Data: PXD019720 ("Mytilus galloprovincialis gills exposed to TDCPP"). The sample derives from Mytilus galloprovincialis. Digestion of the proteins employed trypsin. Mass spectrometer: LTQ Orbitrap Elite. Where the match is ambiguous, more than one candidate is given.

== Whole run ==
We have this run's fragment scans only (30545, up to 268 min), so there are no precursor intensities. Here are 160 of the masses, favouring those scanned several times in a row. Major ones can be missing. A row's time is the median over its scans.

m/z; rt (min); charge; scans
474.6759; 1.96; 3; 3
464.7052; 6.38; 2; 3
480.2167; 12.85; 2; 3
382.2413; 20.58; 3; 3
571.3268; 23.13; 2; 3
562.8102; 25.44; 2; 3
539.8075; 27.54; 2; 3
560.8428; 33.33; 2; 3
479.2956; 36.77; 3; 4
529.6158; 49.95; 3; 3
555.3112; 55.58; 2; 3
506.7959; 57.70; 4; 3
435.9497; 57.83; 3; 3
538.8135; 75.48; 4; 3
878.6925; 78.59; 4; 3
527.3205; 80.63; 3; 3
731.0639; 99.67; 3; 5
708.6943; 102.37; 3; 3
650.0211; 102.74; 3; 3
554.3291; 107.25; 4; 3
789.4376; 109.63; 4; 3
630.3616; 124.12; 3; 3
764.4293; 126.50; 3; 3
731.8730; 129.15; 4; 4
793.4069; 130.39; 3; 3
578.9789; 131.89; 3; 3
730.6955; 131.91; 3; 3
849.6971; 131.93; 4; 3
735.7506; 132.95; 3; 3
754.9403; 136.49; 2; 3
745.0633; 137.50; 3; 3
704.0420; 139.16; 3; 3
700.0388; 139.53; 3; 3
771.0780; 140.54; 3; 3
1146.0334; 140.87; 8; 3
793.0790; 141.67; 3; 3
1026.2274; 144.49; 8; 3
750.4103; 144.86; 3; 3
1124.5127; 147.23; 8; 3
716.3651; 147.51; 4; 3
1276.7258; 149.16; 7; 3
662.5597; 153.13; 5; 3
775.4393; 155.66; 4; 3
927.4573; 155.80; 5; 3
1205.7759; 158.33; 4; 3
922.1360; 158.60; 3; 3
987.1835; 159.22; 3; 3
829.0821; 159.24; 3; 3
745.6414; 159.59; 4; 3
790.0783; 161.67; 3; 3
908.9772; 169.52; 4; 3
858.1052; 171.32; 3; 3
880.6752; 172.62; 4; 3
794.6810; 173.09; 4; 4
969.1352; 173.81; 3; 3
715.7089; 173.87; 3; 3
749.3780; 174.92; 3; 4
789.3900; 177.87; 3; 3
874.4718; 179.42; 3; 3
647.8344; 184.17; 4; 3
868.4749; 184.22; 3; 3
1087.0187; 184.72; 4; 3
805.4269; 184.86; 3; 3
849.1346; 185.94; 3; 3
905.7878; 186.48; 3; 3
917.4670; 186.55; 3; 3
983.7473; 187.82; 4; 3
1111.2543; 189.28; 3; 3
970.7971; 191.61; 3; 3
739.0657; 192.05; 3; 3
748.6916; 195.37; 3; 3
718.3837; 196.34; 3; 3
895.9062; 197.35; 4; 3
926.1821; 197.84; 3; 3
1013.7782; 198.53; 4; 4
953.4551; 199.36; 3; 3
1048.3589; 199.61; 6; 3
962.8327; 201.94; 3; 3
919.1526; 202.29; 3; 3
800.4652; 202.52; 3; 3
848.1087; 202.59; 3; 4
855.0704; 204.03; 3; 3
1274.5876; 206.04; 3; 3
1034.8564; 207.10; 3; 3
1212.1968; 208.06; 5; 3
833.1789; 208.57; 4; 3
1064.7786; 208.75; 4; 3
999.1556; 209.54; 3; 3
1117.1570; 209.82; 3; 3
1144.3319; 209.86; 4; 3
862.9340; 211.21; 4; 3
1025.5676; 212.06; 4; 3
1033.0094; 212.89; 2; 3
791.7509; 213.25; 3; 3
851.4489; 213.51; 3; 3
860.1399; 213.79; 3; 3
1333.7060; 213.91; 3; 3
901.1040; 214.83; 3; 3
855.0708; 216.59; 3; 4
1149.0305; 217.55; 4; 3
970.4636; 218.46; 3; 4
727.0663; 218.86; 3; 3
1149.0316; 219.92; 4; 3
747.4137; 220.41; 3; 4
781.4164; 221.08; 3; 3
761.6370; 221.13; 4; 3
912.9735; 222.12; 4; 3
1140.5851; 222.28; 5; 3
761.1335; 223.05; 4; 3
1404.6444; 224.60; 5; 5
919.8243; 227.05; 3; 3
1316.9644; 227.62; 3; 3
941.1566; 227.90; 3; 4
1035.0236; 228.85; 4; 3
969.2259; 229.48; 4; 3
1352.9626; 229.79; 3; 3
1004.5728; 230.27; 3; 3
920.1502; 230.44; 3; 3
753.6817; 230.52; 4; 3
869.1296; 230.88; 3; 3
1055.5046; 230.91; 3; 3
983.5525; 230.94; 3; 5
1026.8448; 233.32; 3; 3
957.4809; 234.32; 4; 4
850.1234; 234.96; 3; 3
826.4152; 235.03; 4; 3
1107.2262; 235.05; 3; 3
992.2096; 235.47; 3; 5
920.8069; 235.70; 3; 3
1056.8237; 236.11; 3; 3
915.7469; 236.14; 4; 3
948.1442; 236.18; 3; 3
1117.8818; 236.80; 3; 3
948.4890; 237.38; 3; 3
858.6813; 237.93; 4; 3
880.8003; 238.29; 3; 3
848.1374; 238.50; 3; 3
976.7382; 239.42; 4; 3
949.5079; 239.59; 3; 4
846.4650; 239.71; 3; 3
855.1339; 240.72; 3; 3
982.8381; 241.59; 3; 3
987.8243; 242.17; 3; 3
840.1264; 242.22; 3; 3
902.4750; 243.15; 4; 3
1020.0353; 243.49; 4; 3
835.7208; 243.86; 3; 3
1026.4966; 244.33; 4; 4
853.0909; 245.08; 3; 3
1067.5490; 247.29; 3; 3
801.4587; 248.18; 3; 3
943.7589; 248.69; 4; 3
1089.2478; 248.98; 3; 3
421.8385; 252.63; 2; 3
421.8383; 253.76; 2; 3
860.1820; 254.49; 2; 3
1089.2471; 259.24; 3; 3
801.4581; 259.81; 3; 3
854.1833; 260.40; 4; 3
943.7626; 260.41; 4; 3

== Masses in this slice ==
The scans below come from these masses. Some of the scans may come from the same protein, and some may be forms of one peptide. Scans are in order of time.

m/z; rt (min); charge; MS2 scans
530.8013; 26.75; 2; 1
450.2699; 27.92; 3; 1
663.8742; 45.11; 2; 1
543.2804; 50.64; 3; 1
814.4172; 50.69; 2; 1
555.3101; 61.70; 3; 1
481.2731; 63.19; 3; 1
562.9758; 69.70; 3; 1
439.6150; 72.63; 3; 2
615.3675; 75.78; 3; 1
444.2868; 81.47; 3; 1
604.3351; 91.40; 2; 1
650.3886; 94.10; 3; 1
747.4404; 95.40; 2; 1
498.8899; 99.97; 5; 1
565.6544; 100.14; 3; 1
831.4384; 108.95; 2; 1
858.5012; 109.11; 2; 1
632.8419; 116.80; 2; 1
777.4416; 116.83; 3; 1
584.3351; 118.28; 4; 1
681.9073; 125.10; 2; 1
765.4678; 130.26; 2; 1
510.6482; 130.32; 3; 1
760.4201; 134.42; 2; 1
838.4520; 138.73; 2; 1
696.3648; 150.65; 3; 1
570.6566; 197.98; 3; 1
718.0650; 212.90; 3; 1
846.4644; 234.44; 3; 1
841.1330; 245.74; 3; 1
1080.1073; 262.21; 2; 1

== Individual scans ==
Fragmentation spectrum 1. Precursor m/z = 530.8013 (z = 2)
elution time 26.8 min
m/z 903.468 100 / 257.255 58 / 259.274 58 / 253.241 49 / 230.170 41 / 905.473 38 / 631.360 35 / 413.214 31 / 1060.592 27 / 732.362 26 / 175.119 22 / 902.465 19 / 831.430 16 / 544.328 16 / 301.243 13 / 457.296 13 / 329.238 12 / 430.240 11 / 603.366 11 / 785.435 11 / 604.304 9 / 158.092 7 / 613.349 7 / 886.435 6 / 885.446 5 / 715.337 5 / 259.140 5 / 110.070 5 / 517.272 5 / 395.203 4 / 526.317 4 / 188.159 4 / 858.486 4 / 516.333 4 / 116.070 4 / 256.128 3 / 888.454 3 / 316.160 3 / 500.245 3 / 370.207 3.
Putative peptide: [TMT6plex]-VQSSPGTR (confidence 99%)
Peak annotations: 230.170 = whole tag; 631.360 = b4; 413.214 = y4-17; 1060.592 = parent; 732.362 = y7; 175.119 = y1; 544.328 = b3; 301.243 = a1; 457.296 = b2; 329.238 = b1; 430.240 = y4; 603.366 = a4; 785.435 = b6; 604.304 = y6; 158.092 = y1-17; 613.349 = b4-18; 715.337 = y7-17; 259.140 = y5^2+; 517.272 = y5; 526.317 = b3-18; 516.333 = a3; 256.128 = PGT internal; 316.160 = y3-17; 500.245 = y5-17

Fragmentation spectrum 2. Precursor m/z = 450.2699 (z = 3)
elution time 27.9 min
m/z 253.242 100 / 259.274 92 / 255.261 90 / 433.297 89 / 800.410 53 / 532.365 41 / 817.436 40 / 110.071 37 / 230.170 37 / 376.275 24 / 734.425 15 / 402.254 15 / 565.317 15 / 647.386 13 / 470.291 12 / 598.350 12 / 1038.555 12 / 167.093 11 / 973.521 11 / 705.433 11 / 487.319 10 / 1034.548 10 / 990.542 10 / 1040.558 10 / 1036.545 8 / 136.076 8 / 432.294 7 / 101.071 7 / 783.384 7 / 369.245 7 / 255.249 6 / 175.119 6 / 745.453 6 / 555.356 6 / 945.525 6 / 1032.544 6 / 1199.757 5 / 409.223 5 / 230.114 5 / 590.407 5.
Putative peptide: [TMT6plex]-RTQSDVGK[TMT6plex] (confidence 99%)
Peak annotations: 433.297 = y2; 800.410 = b5-17; 532.365 = y3; 817.436 = b5; 230.170 = whole tag; 376.275 = y1; 734.425 = y5; 647.386 = y4; 470.291 = b2-17; 598.350 = b3-17; 973.521 = b7; 487.319 = b2; 101.071 = immonium Q; 945.525 = y7-18; 409.223 = b5^2+

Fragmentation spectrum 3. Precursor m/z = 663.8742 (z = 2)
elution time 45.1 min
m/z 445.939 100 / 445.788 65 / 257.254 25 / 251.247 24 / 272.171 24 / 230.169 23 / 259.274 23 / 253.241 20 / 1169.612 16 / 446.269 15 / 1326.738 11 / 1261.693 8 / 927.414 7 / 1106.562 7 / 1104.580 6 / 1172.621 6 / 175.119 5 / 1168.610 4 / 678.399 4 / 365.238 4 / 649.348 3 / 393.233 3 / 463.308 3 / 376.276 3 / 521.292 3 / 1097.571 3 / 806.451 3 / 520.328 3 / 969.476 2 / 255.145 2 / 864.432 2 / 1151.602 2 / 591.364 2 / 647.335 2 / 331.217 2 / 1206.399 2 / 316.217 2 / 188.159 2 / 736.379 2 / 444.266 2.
Putative peptide: [TMT6plex]-YQQSAGSK[TMT6plex] (confidence 90%)
Peak annotations: 230.169 = whole tag; 1326.738 = parent; 678.399 = y5; 365.238 = a1; 649.348 = b3; 393.233 = b1; 463.308 = y2; 376.276 = y1; 521.292 = b2; 806.451 = y6; 520.328 = y3; 864.432 = b6; 591.364 = y4; 736.379 = b4

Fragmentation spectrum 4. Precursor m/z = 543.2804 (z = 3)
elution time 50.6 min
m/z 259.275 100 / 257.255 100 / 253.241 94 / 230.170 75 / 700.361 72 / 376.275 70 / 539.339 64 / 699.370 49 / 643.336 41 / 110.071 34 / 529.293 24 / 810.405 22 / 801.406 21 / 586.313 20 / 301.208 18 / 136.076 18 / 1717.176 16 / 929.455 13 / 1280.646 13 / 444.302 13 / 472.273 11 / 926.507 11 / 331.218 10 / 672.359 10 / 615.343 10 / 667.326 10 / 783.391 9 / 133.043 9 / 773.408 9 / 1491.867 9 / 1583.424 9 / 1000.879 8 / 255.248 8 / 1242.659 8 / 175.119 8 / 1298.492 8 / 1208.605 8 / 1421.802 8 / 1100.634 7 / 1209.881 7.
Putative peptide: [TMT6plex]-AGGGGGGGTQC[Carbamidomethyl]YK[TMT6plex] (confidence 99%)
Peak annotations: 230.170 = whole tag; 700.361 = b8; 376.275 = y1; 539.339 = y2; 699.370 = y3; 643.336 = b7; 529.293 = b5; 810.405 = y4-17; 801.406 = b9; 586.313 = b6; 301.208 = b1; 136.076 = immonium Y; 929.455 = b10; 472.273 = b4; 672.359 = a8; 615.343 = a7; 783.391 = b9-18; 133.043 = immonium C(cam); 773.408 = a9

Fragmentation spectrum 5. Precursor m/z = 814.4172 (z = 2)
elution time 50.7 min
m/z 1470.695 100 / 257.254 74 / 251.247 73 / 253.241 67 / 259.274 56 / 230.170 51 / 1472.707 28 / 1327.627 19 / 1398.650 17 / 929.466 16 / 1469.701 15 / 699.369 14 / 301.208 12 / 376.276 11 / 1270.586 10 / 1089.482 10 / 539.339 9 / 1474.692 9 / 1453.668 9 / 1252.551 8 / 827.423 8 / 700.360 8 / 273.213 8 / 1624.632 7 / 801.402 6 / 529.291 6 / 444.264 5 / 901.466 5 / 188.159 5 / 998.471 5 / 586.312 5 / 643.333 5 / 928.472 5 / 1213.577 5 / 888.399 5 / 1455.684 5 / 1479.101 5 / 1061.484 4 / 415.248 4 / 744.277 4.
The same neutral mass as scan 4, at another charge and at about the same time. Shared peaks include that scan's b6, b7, b8, b9, b10, y1, y2 and y3.
Putative peptide: [TMT6plex]-AGGGGGGGTQC[Carbamidomethyl]YK[TMT6plex] (confidence 99%)
Peak annotations: 230.170 = whole tag; 1327.627 = y12; 929.466 = b10; 699.369 = y3; 301.208 = b1; 376.276 = y1; 1270.586 = y11; 1089.482 = b11; 539.339 = y2; 1252.551 = b12; 827.423 = y4; 700.360 = b8; 273.213 = a1; 801.402 = b9; 529.291 = b5; 901.466 = a10; 586.312 = b6; 643.333 = b7; 928.472 = y5; 1213.577 = y10; 415.248 = b3

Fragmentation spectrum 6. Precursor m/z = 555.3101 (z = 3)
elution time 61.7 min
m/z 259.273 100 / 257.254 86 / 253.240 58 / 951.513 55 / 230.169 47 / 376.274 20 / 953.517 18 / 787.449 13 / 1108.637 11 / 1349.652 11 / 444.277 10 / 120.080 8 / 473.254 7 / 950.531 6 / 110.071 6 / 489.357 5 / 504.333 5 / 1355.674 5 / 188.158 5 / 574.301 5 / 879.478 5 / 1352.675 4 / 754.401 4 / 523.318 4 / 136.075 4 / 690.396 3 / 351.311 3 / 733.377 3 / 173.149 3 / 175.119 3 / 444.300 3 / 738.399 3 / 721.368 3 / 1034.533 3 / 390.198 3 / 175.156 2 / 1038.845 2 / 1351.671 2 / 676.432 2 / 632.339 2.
Putative peptide: [TMT6plex]-AGDTFRPGEQK[TMT6plex] (confidence 90%)
Peak annotations: 230.169 = whole tag; 376.274 = y1; 787.449 = y5; 120.080 = immonium F; 473.254 = b3; 504.333 = y2; 574.301 = b4; 690.396 = y4; 721.368 = b5

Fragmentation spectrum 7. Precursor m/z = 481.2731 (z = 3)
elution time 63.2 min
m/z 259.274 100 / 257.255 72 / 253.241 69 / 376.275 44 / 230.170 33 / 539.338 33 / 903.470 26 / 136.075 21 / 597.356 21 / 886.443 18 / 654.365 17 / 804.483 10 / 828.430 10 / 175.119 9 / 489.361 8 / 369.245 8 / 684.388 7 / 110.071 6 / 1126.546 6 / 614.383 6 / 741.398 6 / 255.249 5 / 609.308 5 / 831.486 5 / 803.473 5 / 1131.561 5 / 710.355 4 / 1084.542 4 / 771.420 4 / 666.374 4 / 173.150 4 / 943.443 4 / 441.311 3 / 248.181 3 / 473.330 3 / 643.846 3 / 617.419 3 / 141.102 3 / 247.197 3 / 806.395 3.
Putative peptide: [TMT6plex]-RLDSSDYK[TMT6plex] (confidence 99%)
Peak annotations: 376.275 = y1; 230.170 = whole tag; 539.338 = y2; 903.470 = b6; 136.075 = immonium Y; 597.356 = b3-17; 886.443 = b6-17; 654.365 = y3; 828.430 = y5; 684.388 = b4-17; 614.383 = b3; 741.398 = y4; 771.420 = b5-17

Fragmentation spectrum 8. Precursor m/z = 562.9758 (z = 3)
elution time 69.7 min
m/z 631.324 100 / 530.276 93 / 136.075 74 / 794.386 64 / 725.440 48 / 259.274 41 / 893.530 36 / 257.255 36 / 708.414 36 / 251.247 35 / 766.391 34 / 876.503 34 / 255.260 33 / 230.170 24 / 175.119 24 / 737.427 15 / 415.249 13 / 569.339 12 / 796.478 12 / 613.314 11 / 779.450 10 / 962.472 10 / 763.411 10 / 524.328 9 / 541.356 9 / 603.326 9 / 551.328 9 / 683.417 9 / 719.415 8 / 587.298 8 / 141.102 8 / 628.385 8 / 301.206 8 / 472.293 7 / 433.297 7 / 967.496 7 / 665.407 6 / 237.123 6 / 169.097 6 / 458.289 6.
Putative peptide: [TMT6plex]-ANDTYPAPSPLRR (confidence 99%)
Peak annotations: 631.324 = b4; 530.276 = b3; 136.075 = immonium Y; 794.386 = b5; 725.440 = y6; 893.530 = y8; 708.414 = y6-17; 766.391 = a5; 876.503 = y8-17; 230.170 = whole tag; 175.119 = y1; 415.249 = b2; 796.478 = y7; 613.314 = b4-18; 779.450 = y7-17; 962.472 = b7; 524.328 = y4-17; 541.356 = y4; 603.326 = a4; 551.328 = PSPLR internal; 141.102 = PA-28 internal; 628.385 = y5; 301.206 = b1; 169.097 = PA internal

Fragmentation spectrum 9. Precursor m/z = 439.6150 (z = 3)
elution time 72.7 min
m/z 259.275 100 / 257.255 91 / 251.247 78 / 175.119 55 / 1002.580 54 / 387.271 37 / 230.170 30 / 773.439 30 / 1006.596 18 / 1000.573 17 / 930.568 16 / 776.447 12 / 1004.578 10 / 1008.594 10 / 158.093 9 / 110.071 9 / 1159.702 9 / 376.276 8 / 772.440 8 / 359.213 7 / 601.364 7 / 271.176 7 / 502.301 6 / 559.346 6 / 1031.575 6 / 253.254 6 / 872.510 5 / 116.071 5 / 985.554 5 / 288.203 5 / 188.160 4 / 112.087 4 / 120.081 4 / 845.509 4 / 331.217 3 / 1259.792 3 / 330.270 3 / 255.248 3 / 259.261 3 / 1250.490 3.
Putative peptide: [TMT6plex]-EK[TMT6plex]VDVLR (confidence 99%)
Peak annotations: 175.119 = y1; 387.271 = y3; 230.170 = whole tag; 930.568 = b4; 158.093 = y1-17; 359.213 = b1; 601.364 = y5; 271.176 = y2-17; 502.301 = y4; 288.203 = y2; 112.087 = immonium R-17; 331.217 = a1

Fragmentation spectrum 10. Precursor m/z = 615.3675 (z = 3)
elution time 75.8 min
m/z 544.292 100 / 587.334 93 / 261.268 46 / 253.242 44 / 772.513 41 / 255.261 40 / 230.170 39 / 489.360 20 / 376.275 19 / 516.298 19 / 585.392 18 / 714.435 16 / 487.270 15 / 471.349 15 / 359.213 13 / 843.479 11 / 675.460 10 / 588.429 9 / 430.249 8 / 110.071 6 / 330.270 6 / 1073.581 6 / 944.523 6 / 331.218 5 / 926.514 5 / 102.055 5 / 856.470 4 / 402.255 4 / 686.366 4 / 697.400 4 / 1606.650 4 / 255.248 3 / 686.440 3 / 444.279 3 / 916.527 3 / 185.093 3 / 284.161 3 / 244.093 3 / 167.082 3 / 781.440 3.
Putative peptide: K[TMT6plex]LNEETQPSVLK[TMT6plex] (confidence 95%)
Peak annotations: 772.513 = y5; 230.170 = whole tag; 489.360 = y2; 376.275 = y1; 585.392 = b3; 714.435 = b4; 471.349 = b2; 843.479 = b5; 675.460 = y4; 588.429 = y3; 330.270 = a1; 944.523 = b6; 926.514 = b6-18; 102.055 = immonium E; 686.440 = a4; 916.527 = a6; 284.161 = PSV internal

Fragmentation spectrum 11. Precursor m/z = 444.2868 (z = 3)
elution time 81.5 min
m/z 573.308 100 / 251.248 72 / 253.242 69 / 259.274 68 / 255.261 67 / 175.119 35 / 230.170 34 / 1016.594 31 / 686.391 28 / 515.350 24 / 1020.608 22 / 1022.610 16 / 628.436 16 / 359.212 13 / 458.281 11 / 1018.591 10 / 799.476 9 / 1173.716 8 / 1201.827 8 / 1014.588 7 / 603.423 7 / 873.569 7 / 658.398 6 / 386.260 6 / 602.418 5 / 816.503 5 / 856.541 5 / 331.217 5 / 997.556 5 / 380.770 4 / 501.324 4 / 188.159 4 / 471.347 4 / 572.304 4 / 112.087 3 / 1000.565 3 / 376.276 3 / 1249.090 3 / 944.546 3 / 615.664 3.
Putative peptide: [TMT6plex]-EVDIIK[TMT6plex]R (confidence 80%); [TMT6plex]-EVDILK[TMT6plex]R (confidence 5%)
Peak annotations (top candidate): 573.308 = b3; 175.119 = y1; 230.170 = whole tag; 686.391 = b4; 515.350 = y2-17; 628.436 = y3-17; 359.212 = b1; 458.281 = b2; 799.476 = b5; 873.569 = y5; 658.398 = a4; 856.541 = y5-17; 331.217 = a1; 112.087 = immonium R-17

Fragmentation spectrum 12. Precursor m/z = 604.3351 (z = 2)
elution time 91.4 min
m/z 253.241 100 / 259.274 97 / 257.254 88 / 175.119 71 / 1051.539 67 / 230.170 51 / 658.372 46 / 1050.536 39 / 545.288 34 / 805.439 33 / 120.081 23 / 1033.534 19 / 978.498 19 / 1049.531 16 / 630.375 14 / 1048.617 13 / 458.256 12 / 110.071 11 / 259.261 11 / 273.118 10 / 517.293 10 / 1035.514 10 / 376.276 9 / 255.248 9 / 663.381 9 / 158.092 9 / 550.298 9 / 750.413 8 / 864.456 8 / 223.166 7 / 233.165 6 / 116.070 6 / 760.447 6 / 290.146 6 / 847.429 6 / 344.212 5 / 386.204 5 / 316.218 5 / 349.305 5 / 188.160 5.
Putative peptide: [TMT6plex]-NNSIFIDR (confidence 99%)
Peak annotations: 175.119 = y1; 230.170 = whole tag; 658.372 = b4; 545.288 = b3; 805.439 = b5; 120.081 = immonium F; 630.375 = a4; 458.256 = b2; 273.118 = y2-17; 517.293 = a3; 663.381 = y5; 158.092 = y1-17; 550.298 = y4; 750.413 = y6; 864.456 = y7; 290.146 = y2; 847.429 = y7-17; 344.212 = b1; 386.204 = y3-17; 316.218 = a1

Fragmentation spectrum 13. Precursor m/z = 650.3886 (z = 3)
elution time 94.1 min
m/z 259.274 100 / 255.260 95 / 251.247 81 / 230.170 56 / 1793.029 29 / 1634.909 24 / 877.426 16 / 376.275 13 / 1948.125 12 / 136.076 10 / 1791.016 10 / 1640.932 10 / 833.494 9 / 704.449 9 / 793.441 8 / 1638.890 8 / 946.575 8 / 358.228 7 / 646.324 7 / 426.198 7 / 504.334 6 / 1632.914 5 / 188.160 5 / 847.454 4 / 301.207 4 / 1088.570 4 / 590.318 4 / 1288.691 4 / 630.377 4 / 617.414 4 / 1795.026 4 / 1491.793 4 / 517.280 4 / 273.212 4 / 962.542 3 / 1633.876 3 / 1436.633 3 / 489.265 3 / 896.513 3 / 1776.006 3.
Putative peptide: [TMT6plex]-ASEEK[TMT6plex]IESLQK[TMT6plex] (confidence 90%)
Peak annotations: 230.170 = whole tag; 376.275 = y1; 833.494 = y5; 704.449 = y4; 946.575 = y6; 646.324 = b4; 504.334 = y2; 301.207 = b1; 617.414 = y3; 517.280 = b3; 273.212 = a1

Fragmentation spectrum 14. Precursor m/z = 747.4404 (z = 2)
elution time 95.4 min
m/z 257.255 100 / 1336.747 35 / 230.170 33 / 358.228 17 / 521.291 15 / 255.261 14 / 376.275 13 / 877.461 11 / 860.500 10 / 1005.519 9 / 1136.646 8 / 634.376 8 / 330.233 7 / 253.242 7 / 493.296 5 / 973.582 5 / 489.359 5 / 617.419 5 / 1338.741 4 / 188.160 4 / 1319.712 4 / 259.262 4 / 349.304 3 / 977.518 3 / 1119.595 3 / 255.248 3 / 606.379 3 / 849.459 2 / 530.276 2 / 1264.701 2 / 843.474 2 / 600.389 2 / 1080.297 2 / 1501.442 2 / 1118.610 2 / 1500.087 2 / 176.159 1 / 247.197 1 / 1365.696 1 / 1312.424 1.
Putative peptide: [TMT6plex]-QYINEQIK[TMT6plex] (confidence 99%)
Peak annotations: 230.170 = whole tag; 358.228 = b1; 521.291 = b2; 376.275 = y1; 877.461 = b5; 860.500 = y5; 1005.519 = b6; 1136.646 = y7; 634.376 = b3; 330.233 = a1; 493.296 = a2; 973.582 = y6; 489.359 = y2; 617.419 = y3; 977.518 = a6; 606.379 = a3; 843.474 = y5-17; 600.389 = y3-17; 1118.610 = b7

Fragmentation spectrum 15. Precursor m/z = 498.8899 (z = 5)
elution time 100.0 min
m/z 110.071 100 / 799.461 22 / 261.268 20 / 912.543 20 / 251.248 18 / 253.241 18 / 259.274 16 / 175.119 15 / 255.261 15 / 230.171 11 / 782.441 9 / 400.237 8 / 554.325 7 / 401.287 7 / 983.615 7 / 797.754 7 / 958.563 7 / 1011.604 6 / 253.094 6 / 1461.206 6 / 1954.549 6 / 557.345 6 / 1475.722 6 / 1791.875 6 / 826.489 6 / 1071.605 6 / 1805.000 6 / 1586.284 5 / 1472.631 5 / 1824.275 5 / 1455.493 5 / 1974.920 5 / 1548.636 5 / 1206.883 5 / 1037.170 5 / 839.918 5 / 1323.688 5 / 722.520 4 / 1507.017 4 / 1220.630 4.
Putative peptide: [TMT6plex]-RQGIDLVHDNPEK[TMT6plex]ELIR (confidence 90%)
Peak annotations: 110.071 = immonium H; 799.461 = b5; 912.543 = b6; 175.119 = y1; 230.171 = whole tag; 782.441 = b5-17; 400.237 = b5^2+; 554.325 = b3-17; 401.287 = y3; 983.615 = a7; 1011.604 = b7; 253.094 = HD internal; 557.345 = y7^2+; 826.489 = PEK[TMT6plex]EL internal

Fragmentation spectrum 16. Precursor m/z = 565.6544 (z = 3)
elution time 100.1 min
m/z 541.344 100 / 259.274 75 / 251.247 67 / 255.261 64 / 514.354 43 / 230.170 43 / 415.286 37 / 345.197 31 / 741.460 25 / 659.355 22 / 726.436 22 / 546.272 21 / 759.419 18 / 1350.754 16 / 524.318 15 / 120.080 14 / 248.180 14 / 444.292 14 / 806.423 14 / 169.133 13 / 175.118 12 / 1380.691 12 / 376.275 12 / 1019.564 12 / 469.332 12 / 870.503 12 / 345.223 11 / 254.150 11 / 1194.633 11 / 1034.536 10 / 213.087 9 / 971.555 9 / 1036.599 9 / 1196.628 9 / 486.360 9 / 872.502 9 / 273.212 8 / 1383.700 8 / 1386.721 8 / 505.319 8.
Putative peptide: [TMT6plex]-N[Deamidated]NSIFIDREK[TMT6plex] (confidence 98%)
Peak annotations: 230.170 = whole tag; 345.197 = b1; 659.355 = b4; 546.272 = b3; 759.419 = y4-17; 1350.754 = y9; 120.080 = immonium F; 806.423 = b5; 376.275 = y1; 1019.564 = y6-17; 1034.536 = b7; 1036.599 = y6; 872.502 = y5-17; 505.319 = y2

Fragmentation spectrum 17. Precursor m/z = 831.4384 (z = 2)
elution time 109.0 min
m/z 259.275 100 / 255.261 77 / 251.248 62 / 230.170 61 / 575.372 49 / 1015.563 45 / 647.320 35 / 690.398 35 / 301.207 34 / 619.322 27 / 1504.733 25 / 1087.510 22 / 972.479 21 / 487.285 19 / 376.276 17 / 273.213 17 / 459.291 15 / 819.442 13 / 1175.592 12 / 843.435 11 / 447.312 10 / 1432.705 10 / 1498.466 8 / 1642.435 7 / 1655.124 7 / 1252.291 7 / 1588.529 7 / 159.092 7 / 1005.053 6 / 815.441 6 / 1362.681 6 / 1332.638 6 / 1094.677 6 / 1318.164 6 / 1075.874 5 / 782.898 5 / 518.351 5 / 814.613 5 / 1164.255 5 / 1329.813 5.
Putative peptide: [TMT6plex]-AWC[Carbamidomethyl]PVEN[Deamidated]GAAK[TMT6plex] (confidence 99%)
Peak annotations: 230.170 = whole tag; 575.372 = y4; 1015.563 = y8; 647.320 = b3; 690.398 = y5; 301.207 = b1; 619.322 = a3; 1087.510 = b7; 972.479 = b6; 487.285 = b2; 376.276 = y1; 273.213 = a1; 459.291 = a2; 819.442 = y6; 1175.592 = y9; 843.435 = b5; 447.312 = y2; 159.092 = immonium W; 815.441 = a5; 518.351 = y3

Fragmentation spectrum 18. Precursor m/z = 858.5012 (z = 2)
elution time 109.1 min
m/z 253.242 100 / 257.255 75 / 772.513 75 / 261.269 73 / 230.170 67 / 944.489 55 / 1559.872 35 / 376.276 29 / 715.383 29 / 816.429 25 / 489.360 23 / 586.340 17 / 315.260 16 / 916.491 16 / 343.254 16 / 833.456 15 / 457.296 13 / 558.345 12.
Relative to scan 10, the neutral mass is about 128.09 Da lighter. The peaks in common include scan 10's y1, y2 and y5. Shifted by that mass: scan 10's b2 to 343.254 (b1 here), b3 to 457.296 (b2 here), b4 to 586.340 (b3 here), b5 to 715.383 (b4 here), b6 to 816.429 (b5 here).
Putative peptide: [TMT6plex]-LNEETQPSVLK[TMT6plex] (confidence 99%)
Peak annotations: 772.513 = y5; 230.170 = whole tag; 944.489 = b6; 376.276 = y1; 715.383 = b4; 816.429 = b5; 489.360 = y2; 586.340 = b3; 315.260 = a1; 916.491 = a6; 343.254 = b1; 457.296 = b2; 558.345 = a3

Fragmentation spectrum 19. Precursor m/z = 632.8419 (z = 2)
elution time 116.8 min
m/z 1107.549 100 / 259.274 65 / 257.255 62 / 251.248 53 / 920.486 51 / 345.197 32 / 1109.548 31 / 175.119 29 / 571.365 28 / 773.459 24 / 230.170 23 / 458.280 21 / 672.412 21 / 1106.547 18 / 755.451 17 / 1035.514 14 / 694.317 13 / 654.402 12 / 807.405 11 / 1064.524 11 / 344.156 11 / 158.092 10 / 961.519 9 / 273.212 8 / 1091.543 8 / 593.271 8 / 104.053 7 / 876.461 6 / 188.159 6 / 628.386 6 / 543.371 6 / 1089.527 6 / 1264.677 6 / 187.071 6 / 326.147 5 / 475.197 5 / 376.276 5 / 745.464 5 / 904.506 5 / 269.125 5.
Putative peptide: [TMT6plex]-DLLTTMGER (confidence 99%)
Peak annotations: 920.486 = y8; 345.197 = b1; 175.119 = y1; 571.365 = b3; 773.459 = b5; 230.170 = whole tag; 458.280 = b2; 672.412 = b4; 755.451 = b5-18; 694.317 = y6; 654.402 = b4-18; 807.405 = y7; 344.156 = y3-17; 158.092 = y1-17; 961.519 = b7; 593.271 = y5; 104.053 = immonium M; 543.371 = a3; 1264.677 = parent; 187.071 = GE internal; 475.197 = y4-17; 745.464 = a5; 904.506 = b6

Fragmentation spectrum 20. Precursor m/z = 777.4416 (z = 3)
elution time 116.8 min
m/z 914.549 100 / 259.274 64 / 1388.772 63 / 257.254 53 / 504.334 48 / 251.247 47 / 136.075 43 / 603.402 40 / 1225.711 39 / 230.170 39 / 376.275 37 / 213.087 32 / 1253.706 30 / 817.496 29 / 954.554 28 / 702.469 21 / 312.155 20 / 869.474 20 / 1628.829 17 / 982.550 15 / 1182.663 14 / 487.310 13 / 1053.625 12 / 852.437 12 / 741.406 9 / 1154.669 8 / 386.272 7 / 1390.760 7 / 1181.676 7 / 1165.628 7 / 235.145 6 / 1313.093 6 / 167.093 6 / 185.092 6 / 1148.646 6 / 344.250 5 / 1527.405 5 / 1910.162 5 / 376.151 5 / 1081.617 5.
Putative peptide: [TMT6plex]-RPEEQIVTAYPDVVQK[TMT6plex] (confidence 99%)
Peak annotations: 914.549 = y6; 504.334 = y2; 136.075 = immonium Y; 603.402 = y3; 1225.711 = a9; 230.170 = whole tag; 376.275 = y1; 213.087 = PD internal; 1253.706 = b9; 817.496 = y5; 954.554 = a6; 702.469 = y4; 312.155 = PDV internal; 869.474 = b5; 982.550 = b6; 1182.663 = b8; 487.310 = y2-17; 1053.625 = a7; 852.437 = b5-17; 741.406 = b4; 1154.669 = a8; 386.272 = b1; 185.092 = PD-28 internal; 1148.646 = y8; 376.151 = YPD internal; 1081.617 = b7

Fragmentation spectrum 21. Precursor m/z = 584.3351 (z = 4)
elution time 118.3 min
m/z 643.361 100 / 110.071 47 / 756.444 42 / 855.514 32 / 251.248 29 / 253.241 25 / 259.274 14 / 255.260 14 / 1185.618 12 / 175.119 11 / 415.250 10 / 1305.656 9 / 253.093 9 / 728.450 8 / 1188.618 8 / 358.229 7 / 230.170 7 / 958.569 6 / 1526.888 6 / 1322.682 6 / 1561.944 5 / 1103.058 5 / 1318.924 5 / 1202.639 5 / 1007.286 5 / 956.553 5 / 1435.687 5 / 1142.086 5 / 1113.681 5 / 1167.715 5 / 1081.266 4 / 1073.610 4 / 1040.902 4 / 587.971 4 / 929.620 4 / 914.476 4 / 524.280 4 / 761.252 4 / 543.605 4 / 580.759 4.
Compared with scan 15, this peptide measures about 156.10 Da lighter. Recurring here: that scan's y1. Shifted by that mass: that scan's b5 to 643.361 (b4 here), b6 to 756.444 (b5 here), b7 to 855.514 (b6 here).
Putative peptide: [TMT6plex]-QGIDLVHDNPEK[TMT6plex]ELIR (confidence 90%)
Peak annotations: 643.361 = b4; 110.071 = immonium H; 756.444 = b5; 855.514 = b6; 175.119 = y1; 415.250 = b2; 253.093 = HD internal; 728.450 = a5; 358.229 = b1; 230.170 = whole tag; 1113.681 = y7

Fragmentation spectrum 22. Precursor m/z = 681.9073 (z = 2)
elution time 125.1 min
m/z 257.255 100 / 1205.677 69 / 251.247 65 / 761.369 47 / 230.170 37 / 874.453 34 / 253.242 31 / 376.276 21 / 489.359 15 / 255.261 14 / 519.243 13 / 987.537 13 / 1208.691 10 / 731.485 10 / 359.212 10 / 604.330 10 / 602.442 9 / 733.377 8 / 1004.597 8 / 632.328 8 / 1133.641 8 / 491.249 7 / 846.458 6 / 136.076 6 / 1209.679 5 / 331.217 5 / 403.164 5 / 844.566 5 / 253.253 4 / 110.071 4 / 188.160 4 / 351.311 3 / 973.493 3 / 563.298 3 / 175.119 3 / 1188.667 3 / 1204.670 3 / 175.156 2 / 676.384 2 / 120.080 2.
Putative peptide: [TMT6plex]-EC[Carbamidomethyl]IEIIK[TMT6plex] (confidence 35%); [TMT6plex]-EIC[Carbamidomethyl]EIIK[TMT6plex] (confidence 15%); [TMT6plex]-ELC[Carbamidomethyl]EILK[TMT6plex] (confidence 15%)
Peak annotations (top candidate): 761.369 = b4; 230.170 = whole tag; 874.453 = b5; 376.276 = y1; 489.359 = y2; 519.243 = b2; 987.537 = b6; 731.485 = y4; 359.212 = b1; 604.330 = a3; 602.442 = y3; 733.377 = a4; 1004.597 = y6; 632.328 = b3; 491.249 = a2; 846.458 = a5; 331.217 = a1; 403.164 = C[Carbamidomethyl]IE internal; 844.566 = y5

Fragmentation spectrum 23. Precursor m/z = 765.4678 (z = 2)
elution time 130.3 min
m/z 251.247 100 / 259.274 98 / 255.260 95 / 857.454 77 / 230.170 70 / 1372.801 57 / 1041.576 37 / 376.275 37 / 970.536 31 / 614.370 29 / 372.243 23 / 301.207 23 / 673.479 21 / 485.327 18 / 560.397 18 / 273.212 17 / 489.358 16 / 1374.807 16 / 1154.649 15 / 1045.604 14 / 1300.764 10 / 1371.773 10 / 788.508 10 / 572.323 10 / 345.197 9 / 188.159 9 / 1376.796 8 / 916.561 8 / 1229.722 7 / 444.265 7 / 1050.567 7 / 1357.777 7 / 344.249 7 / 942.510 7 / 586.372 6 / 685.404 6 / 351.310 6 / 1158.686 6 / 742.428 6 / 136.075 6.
Putative peptide: [TMT6plex]-AALEQDLAIK[TMT6plex] (confidence 99%)
Peak annotations: 857.454 = b6; 230.170 = whole tag; 1041.576 = b8; 376.275 = y1; 970.536 = b7; 614.370 = b4; 372.243 = b2; 301.207 = b1; 673.479 = y4; 485.327 = b3; 560.397 = y3; 273.212 = a1; 489.358 = y2; 1154.649 = b9; 1045.604 = y7; 788.508 = y5; 916.561 = y6; 1229.722 = y9; 344.249 = a2; 586.372 = a4; 1158.686 = y8; 742.428 = b5

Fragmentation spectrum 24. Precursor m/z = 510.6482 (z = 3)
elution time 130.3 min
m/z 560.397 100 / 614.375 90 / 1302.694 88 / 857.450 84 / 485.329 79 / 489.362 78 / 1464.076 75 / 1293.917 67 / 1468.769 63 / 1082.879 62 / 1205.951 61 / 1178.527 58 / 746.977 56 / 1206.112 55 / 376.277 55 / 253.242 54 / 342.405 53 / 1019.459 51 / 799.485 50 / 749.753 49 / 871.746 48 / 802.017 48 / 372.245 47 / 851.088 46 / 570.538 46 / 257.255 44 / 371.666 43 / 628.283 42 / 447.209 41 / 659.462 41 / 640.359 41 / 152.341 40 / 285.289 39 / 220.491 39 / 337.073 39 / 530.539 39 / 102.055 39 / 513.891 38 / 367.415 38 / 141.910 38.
The same neutral mass as scan 23, at another charge and at about the same time. Shared peaks include that scan's b2, b3, b4, b6, y1, y2 and y3.
Putative peptide: [TMT6plex]-AALEQDLAIK[TMT6plex] (confidence 99%)
Peak annotations: 560.397 = y3; 614.375 = b4; 857.450 = b6; 485.329 = b3; 489.362 = y2; 376.277 = y1; 372.245 = b2; 102.055 = immonium E

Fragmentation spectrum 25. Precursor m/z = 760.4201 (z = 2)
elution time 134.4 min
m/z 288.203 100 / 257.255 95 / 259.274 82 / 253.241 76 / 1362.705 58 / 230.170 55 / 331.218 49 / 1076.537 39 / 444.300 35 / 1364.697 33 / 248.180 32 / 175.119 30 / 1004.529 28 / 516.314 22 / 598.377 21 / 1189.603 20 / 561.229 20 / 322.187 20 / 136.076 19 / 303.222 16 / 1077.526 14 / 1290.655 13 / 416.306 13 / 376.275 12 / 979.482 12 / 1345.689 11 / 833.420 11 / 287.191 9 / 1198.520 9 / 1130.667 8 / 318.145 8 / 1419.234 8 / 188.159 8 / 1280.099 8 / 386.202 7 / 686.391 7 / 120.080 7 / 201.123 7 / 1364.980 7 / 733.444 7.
Putative peptide: [TMT6plex]-TLPGYQDIDLR (confidence 99%)
Peak annotations: 288.203 = y2; 230.170 = whole tag; 331.218 = b1; 1076.537 = y9; 444.300 = b2; 175.119 = y1; 1004.529 = b7; 516.314 = y4; 598.377 = b4; 561.229 = PGYQD internal; 136.076 = immonium Y; 303.222 = a1; 416.306 = a2; 979.482 = y8; 318.145 = PGY internal; 386.202 = y3-17

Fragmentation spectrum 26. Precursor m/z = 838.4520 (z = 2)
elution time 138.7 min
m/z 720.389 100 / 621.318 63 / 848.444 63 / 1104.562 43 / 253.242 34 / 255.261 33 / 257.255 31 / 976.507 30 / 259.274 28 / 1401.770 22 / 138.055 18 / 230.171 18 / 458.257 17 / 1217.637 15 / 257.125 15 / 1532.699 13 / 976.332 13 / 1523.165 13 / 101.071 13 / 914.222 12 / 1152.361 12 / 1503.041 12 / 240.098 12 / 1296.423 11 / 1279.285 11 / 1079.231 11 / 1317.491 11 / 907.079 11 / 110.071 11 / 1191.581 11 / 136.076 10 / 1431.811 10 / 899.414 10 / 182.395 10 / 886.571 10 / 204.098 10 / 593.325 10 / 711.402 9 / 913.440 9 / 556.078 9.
Putative peptide: [TMT6plex]-NNYVQQQLLAAGQ (confidence 99%)
Peak annotations: 720.389 = b4; 621.318 = b3; 848.444 = b5; 1104.562 = b7; 976.507 = b6; 1401.770 = b10; 230.171 = whole tag; 458.257 = b2; 1217.637 = b8; 257.125 = y3-18; 101.071 = immonium Q; 136.076 = immonium Y; 204.098 = y2; 593.325 = a3

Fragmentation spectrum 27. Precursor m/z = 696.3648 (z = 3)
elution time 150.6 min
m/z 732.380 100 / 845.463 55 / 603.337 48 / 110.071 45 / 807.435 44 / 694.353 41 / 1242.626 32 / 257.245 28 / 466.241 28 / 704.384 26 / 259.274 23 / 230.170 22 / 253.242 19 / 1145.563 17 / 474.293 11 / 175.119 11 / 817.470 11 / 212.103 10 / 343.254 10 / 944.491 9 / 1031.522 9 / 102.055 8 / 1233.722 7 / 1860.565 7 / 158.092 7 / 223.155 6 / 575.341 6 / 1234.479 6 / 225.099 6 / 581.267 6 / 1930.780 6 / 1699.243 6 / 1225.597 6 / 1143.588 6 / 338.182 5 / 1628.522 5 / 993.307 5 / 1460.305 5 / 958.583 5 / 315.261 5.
Putative peptide: [TMT6plex]-LMEEIPNSHILDQYR (confidence 99%)
Peak annotations: 732.380 = b4; 845.463 = b5; 603.337 = b3; 110.071 = immonium H; 807.435 = y6; 694.353 = y5; 1242.626 = y10; 466.241 = y3; 704.384 = a4; 230.170 = whole tag; 1145.563 = y9; 474.293 = b2; 175.119 = y1; 817.470 = a5; 212.103 = PN internal; 343.254 = b1; 944.491 = y7; 1031.522 = y8; 102.055 = immonium E; 158.092 = y1-17; 575.341 = a3; 225.099 = SH internal; 581.267 = y4; 1225.597 = y10-17; 1143.588 = b8; 338.182 = y2; 315.261 = a1

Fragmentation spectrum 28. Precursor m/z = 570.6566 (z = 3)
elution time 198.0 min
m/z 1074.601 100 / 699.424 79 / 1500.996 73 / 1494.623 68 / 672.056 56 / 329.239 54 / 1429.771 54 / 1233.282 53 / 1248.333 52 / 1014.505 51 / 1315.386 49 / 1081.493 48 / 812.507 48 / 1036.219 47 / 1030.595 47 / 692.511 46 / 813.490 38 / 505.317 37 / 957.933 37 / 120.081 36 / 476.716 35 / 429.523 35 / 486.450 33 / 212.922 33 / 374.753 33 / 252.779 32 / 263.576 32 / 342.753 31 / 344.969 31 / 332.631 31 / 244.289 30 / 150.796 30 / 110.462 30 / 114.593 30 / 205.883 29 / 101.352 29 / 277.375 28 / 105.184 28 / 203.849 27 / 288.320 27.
Putative peptide: [TMT6plex]-VLQEIFDMEK[TMT6plex] (confidence 98%)
Peak annotations: 1074.601 = b7; 699.424 = b4; 329.239 = b1; 812.507 = b5; 505.317 = y2; 120.081 = immonium F

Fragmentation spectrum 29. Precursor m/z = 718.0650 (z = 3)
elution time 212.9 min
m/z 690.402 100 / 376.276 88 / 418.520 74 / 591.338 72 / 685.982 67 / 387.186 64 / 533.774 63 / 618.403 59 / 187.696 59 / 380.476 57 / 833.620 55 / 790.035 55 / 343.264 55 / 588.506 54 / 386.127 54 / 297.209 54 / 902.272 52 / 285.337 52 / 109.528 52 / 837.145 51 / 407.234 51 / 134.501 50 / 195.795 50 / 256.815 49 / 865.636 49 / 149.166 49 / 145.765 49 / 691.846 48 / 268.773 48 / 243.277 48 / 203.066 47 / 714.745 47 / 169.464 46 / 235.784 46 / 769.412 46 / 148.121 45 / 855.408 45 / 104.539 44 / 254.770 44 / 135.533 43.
Putative peptide: [TMT6plex]-VFDVIASISDEEIEK[TMT6plex] (confidence 35%)
Peak annotations: 690.402 = b4; 376.276 = y1; 591.338 = b3; 618.403 = y3

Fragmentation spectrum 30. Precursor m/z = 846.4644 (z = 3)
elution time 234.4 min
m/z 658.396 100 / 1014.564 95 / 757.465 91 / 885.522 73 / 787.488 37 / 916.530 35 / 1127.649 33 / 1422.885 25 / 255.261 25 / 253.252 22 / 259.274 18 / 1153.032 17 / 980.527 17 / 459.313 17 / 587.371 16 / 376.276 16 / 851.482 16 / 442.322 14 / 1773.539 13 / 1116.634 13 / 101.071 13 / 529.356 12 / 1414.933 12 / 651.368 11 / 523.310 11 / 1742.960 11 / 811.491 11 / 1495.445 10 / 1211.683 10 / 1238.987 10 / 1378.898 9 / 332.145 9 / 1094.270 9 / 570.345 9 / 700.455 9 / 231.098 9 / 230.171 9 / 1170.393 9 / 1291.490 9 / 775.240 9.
Putative peptide: [TMT6plex]-LVSEVQEITETVESLQM[Oxidation]K[TMT6plex] (confidence 99%)
Peak annotations: 658.396 = b4; 1014.564 = b7; 757.465 = b5; 885.522 = b6; 787.488 = y5-64; 916.530 = y6-64; 1127.649 = b8; 980.527 = y6; 459.313 = y2-64; 587.371 = y3-64; 376.276 = y1; 851.482 = y5; 442.322 = b2; 101.071 = immonium Q; 529.356 = b3; 651.368 = y3; 523.310 = y2; 332.145 = TET internal; 700.455 = y4-64; 231.098 = TE internal; 230.171 = whole tag

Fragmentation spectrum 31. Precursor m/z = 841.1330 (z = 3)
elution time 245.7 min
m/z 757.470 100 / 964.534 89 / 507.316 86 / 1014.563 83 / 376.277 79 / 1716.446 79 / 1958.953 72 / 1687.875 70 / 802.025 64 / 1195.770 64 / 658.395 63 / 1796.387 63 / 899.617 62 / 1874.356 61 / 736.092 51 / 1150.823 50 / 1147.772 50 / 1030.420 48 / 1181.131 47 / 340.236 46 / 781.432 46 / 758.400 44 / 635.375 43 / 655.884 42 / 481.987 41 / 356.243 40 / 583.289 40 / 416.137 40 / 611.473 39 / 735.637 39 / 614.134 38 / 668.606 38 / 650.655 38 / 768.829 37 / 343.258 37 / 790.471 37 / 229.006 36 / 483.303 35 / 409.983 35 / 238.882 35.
Compared with scan 30, this peptide measures about 15.99 Da lighter. Shared peaks include scan 30's b4, b5, b7 and y1. Shifted by that mass: that scan's y2 to 507.316, y3 to 635.375, y6 to 964.534.
Putative peptide: [TMT6plex]-LVSEVQEITETVESLQMK[TMT6plex] (confidence 90%)
Peak annotations: 757.470 = b5; 964.534 = y6; 507.316 = y2; 1014.563 = b7; 376.277 = y1; 658.395 = b4; 635.375 = y3; 343.258 = b1

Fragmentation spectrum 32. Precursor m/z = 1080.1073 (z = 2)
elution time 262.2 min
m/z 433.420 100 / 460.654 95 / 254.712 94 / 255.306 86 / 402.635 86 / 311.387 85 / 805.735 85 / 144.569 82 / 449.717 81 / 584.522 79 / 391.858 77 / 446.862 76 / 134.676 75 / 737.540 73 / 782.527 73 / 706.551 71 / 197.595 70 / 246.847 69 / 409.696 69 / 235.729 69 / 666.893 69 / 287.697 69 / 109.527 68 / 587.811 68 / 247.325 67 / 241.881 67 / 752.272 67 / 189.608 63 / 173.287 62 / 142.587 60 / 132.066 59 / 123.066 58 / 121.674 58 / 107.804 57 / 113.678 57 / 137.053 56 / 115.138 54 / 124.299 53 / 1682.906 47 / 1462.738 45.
Putative peptide: unassigned

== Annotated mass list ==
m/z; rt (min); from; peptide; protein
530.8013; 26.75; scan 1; [TMT6plex]-VQSSPGTR; Proteasomal ubiquitin receptor ADRM1 (A0A8B6FA13)
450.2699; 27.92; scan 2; [TMT6plex]-RTQSDVGK[TMT6plex]; Tektin (A0A8B6GHQ1)
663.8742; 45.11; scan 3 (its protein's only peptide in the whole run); [TMT6plex]-YQQSAGSK[TMT6plex]; Bardet-Biedl syndrome 7 protein homolog (A0A8B6DGB7) (rests on one peptide)
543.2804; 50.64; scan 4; [TMT6plex]-AGGGGGGGTQC[Carbamidomethyl]YK[TMT6plex]; Cellular nucleic acid-binding protein (A0A8B6EM47)
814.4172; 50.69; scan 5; [TMT6plex]-AGGGGGGGTQC[Carbamidomethyl]YK[TMT6plex]; Cellular nucleic acid-binding protein (A0A8B6EM47)
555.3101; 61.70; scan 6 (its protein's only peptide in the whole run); [TMT6plex]-AGDTFRPGEQK[TMT6plex]; Heat shock 70 kDa protein 12A (A0A8B6BXM5) (rests on one peptide)
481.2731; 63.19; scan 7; [TMT6plex]-RLDSSDYK[TMT6plex]; P2X purinoceptor 4 (A0A8B6FNM2)
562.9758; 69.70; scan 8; [TMT6plex]-ANDTYPAPSPLRR; Tektin (A0A8B6GHQ1)
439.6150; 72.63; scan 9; [TMT6plex]-EK[TMT6plex]VDVLR; Cystathionine beta-synthase (A0A8B6FZ20)
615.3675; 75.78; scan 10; K[TMT6plex]LNEETQPSVLK[TMT6plex]; Prostaglandin-H2 D-isomerase / glutathione transferase (A0A8B6DIX4)
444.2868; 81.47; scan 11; [TMT6plex]-EVDIIK[TMT6plex]R (I or L uncertain); Tektin (A0A8B6GHQ1)
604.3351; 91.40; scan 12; [TMT6plex]-NNSIFIDR; Tektin (A0A8B6GHQ1)
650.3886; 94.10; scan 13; [TMT6plex]-ASEEK[TMT6plex]IESLQK[TMT6plex]; Prefoldin subunit 1 (A0A8B6GLG4)
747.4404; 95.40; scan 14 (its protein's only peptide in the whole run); [TMT6plex]-QYINEQIK[TMT6plex]; H-type lectin domain-containing protein (A0A8B6BIQ7) (rests on one peptide)
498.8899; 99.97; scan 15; [TMT6plex]-RQGIDLVHDNPEK[TMT6plex]ELIR; Tektin (A0A8B6GHQ1)
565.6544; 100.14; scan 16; [TMT6plex]-N[Deamidated]NSIFIDREK[TMT6plex]; Tektin (A0A8B6GHQ1)
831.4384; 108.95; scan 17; [TMT6plex]-AWC[Carbamidomethyl]PVEN[Deamidated]GAAK[TMT6plex]; P2X purinoceptor 4 (A0A8B6FNM2)
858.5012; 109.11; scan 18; [TMT6plex]-LNEETQPSVLK[TMT6plex]; Prostaglandin-H2 D-isomerase / glutathione transferase (A0A8B6DIX4)
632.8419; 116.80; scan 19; [TMT6plex]-DLLTTMGER; Myosin regulatory light chain 12 (A0A8B6H870)
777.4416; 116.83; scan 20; [TMT6plex]-RPEEQIVTAYPDVVQK[TMT6plex]; protein-serine/threonine phosphatase (A0A8B6DY44)
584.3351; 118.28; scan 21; [TMT6plex]-QGIDLVHDNPEK[TMT6plex]ELIR; Tektin (A0A8B6GHQ1)
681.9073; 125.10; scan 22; [TMT6plex]-EC[Carbamidomethyl]IEIIK[TMT6plex] (only a guess); -
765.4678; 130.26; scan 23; [TMT6plex]-AALEQDLAIK[TMT6plex]; Tektin (A0A8B6GHQ1)
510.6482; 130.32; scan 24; [TMT6plex]-AALEQDLAIK[TMT6plex]; Tektin (A0A8B6GHQ1)
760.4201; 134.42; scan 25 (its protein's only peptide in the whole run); [TMT6plex]-TLPGYQDIDLR; Biotin--protein ligase (A0A8B6EU44) (rests on one peptide)
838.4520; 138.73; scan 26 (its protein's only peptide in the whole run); [TMT6plex]-NNYVQQQLLAAGQ; Uncharacterized protein (A0A8B6CCQ9) (rests on one peptide)
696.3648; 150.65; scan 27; [TMT6plex]-LMEEIPNSHILDQYR; Cystathionine beta-synthase (A0A8B6FZ20)
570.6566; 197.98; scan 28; [TMT6plex]-VLQEIFDMEK[TMT6plex]; Tektin (A0A8B6GHQ1)
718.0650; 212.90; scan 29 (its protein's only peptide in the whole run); [TMT6plex]-VFDVIASISDEEIEK[TMT6plex] (only a guess); Globin domain-containing protein (A0A8B6GRM7), if the peptide is right (rests on one peptide)
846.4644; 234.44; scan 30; [TMT6plex]-LVSEVQEITETVESLQM[Oxidation]K[TMT6plex]; Tektin (A0A8B6GHQ1)
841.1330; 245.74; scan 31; [TMT6plex]-LVSEVQEITETVESLQMK[TMT6plex]; Tektin (A0A8B6GHQ1)
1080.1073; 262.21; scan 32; unknown; -

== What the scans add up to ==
- Scans 2, 8, 11, 12, 15, 16, 21, 23, 24, 28, 30 and 31: 10 peptides of Tektin (MGAL_10B026084, A0A8B6GHQ1). These scans cover residues 73-85, 189-196, 257-280, 420-429, 472-489 and 505-524 of its 541 residues.
- Scans 7 and 17: 2 peptides of P2X purinoceptor 4 (MGAL_10B001198, A0A8B6FNM2). These scans cover residues 630-640 and 745-752 of its 885 residues.
- Scans 9 and 27: 2 peptides of Cystathionine beta-synthase (MGAL_10B066050, A0A8B6FZ20). These scans cover residues 153-159 and 187-201 of its 529 residues.
- Scans 10 and 18: 2 peptides of Prostaglandin-H2 D-isomerase / glutathione transferase (MGAL_10B073518, A0A8B6DIX4). These scans cover residues 121-132 of its 207 residues.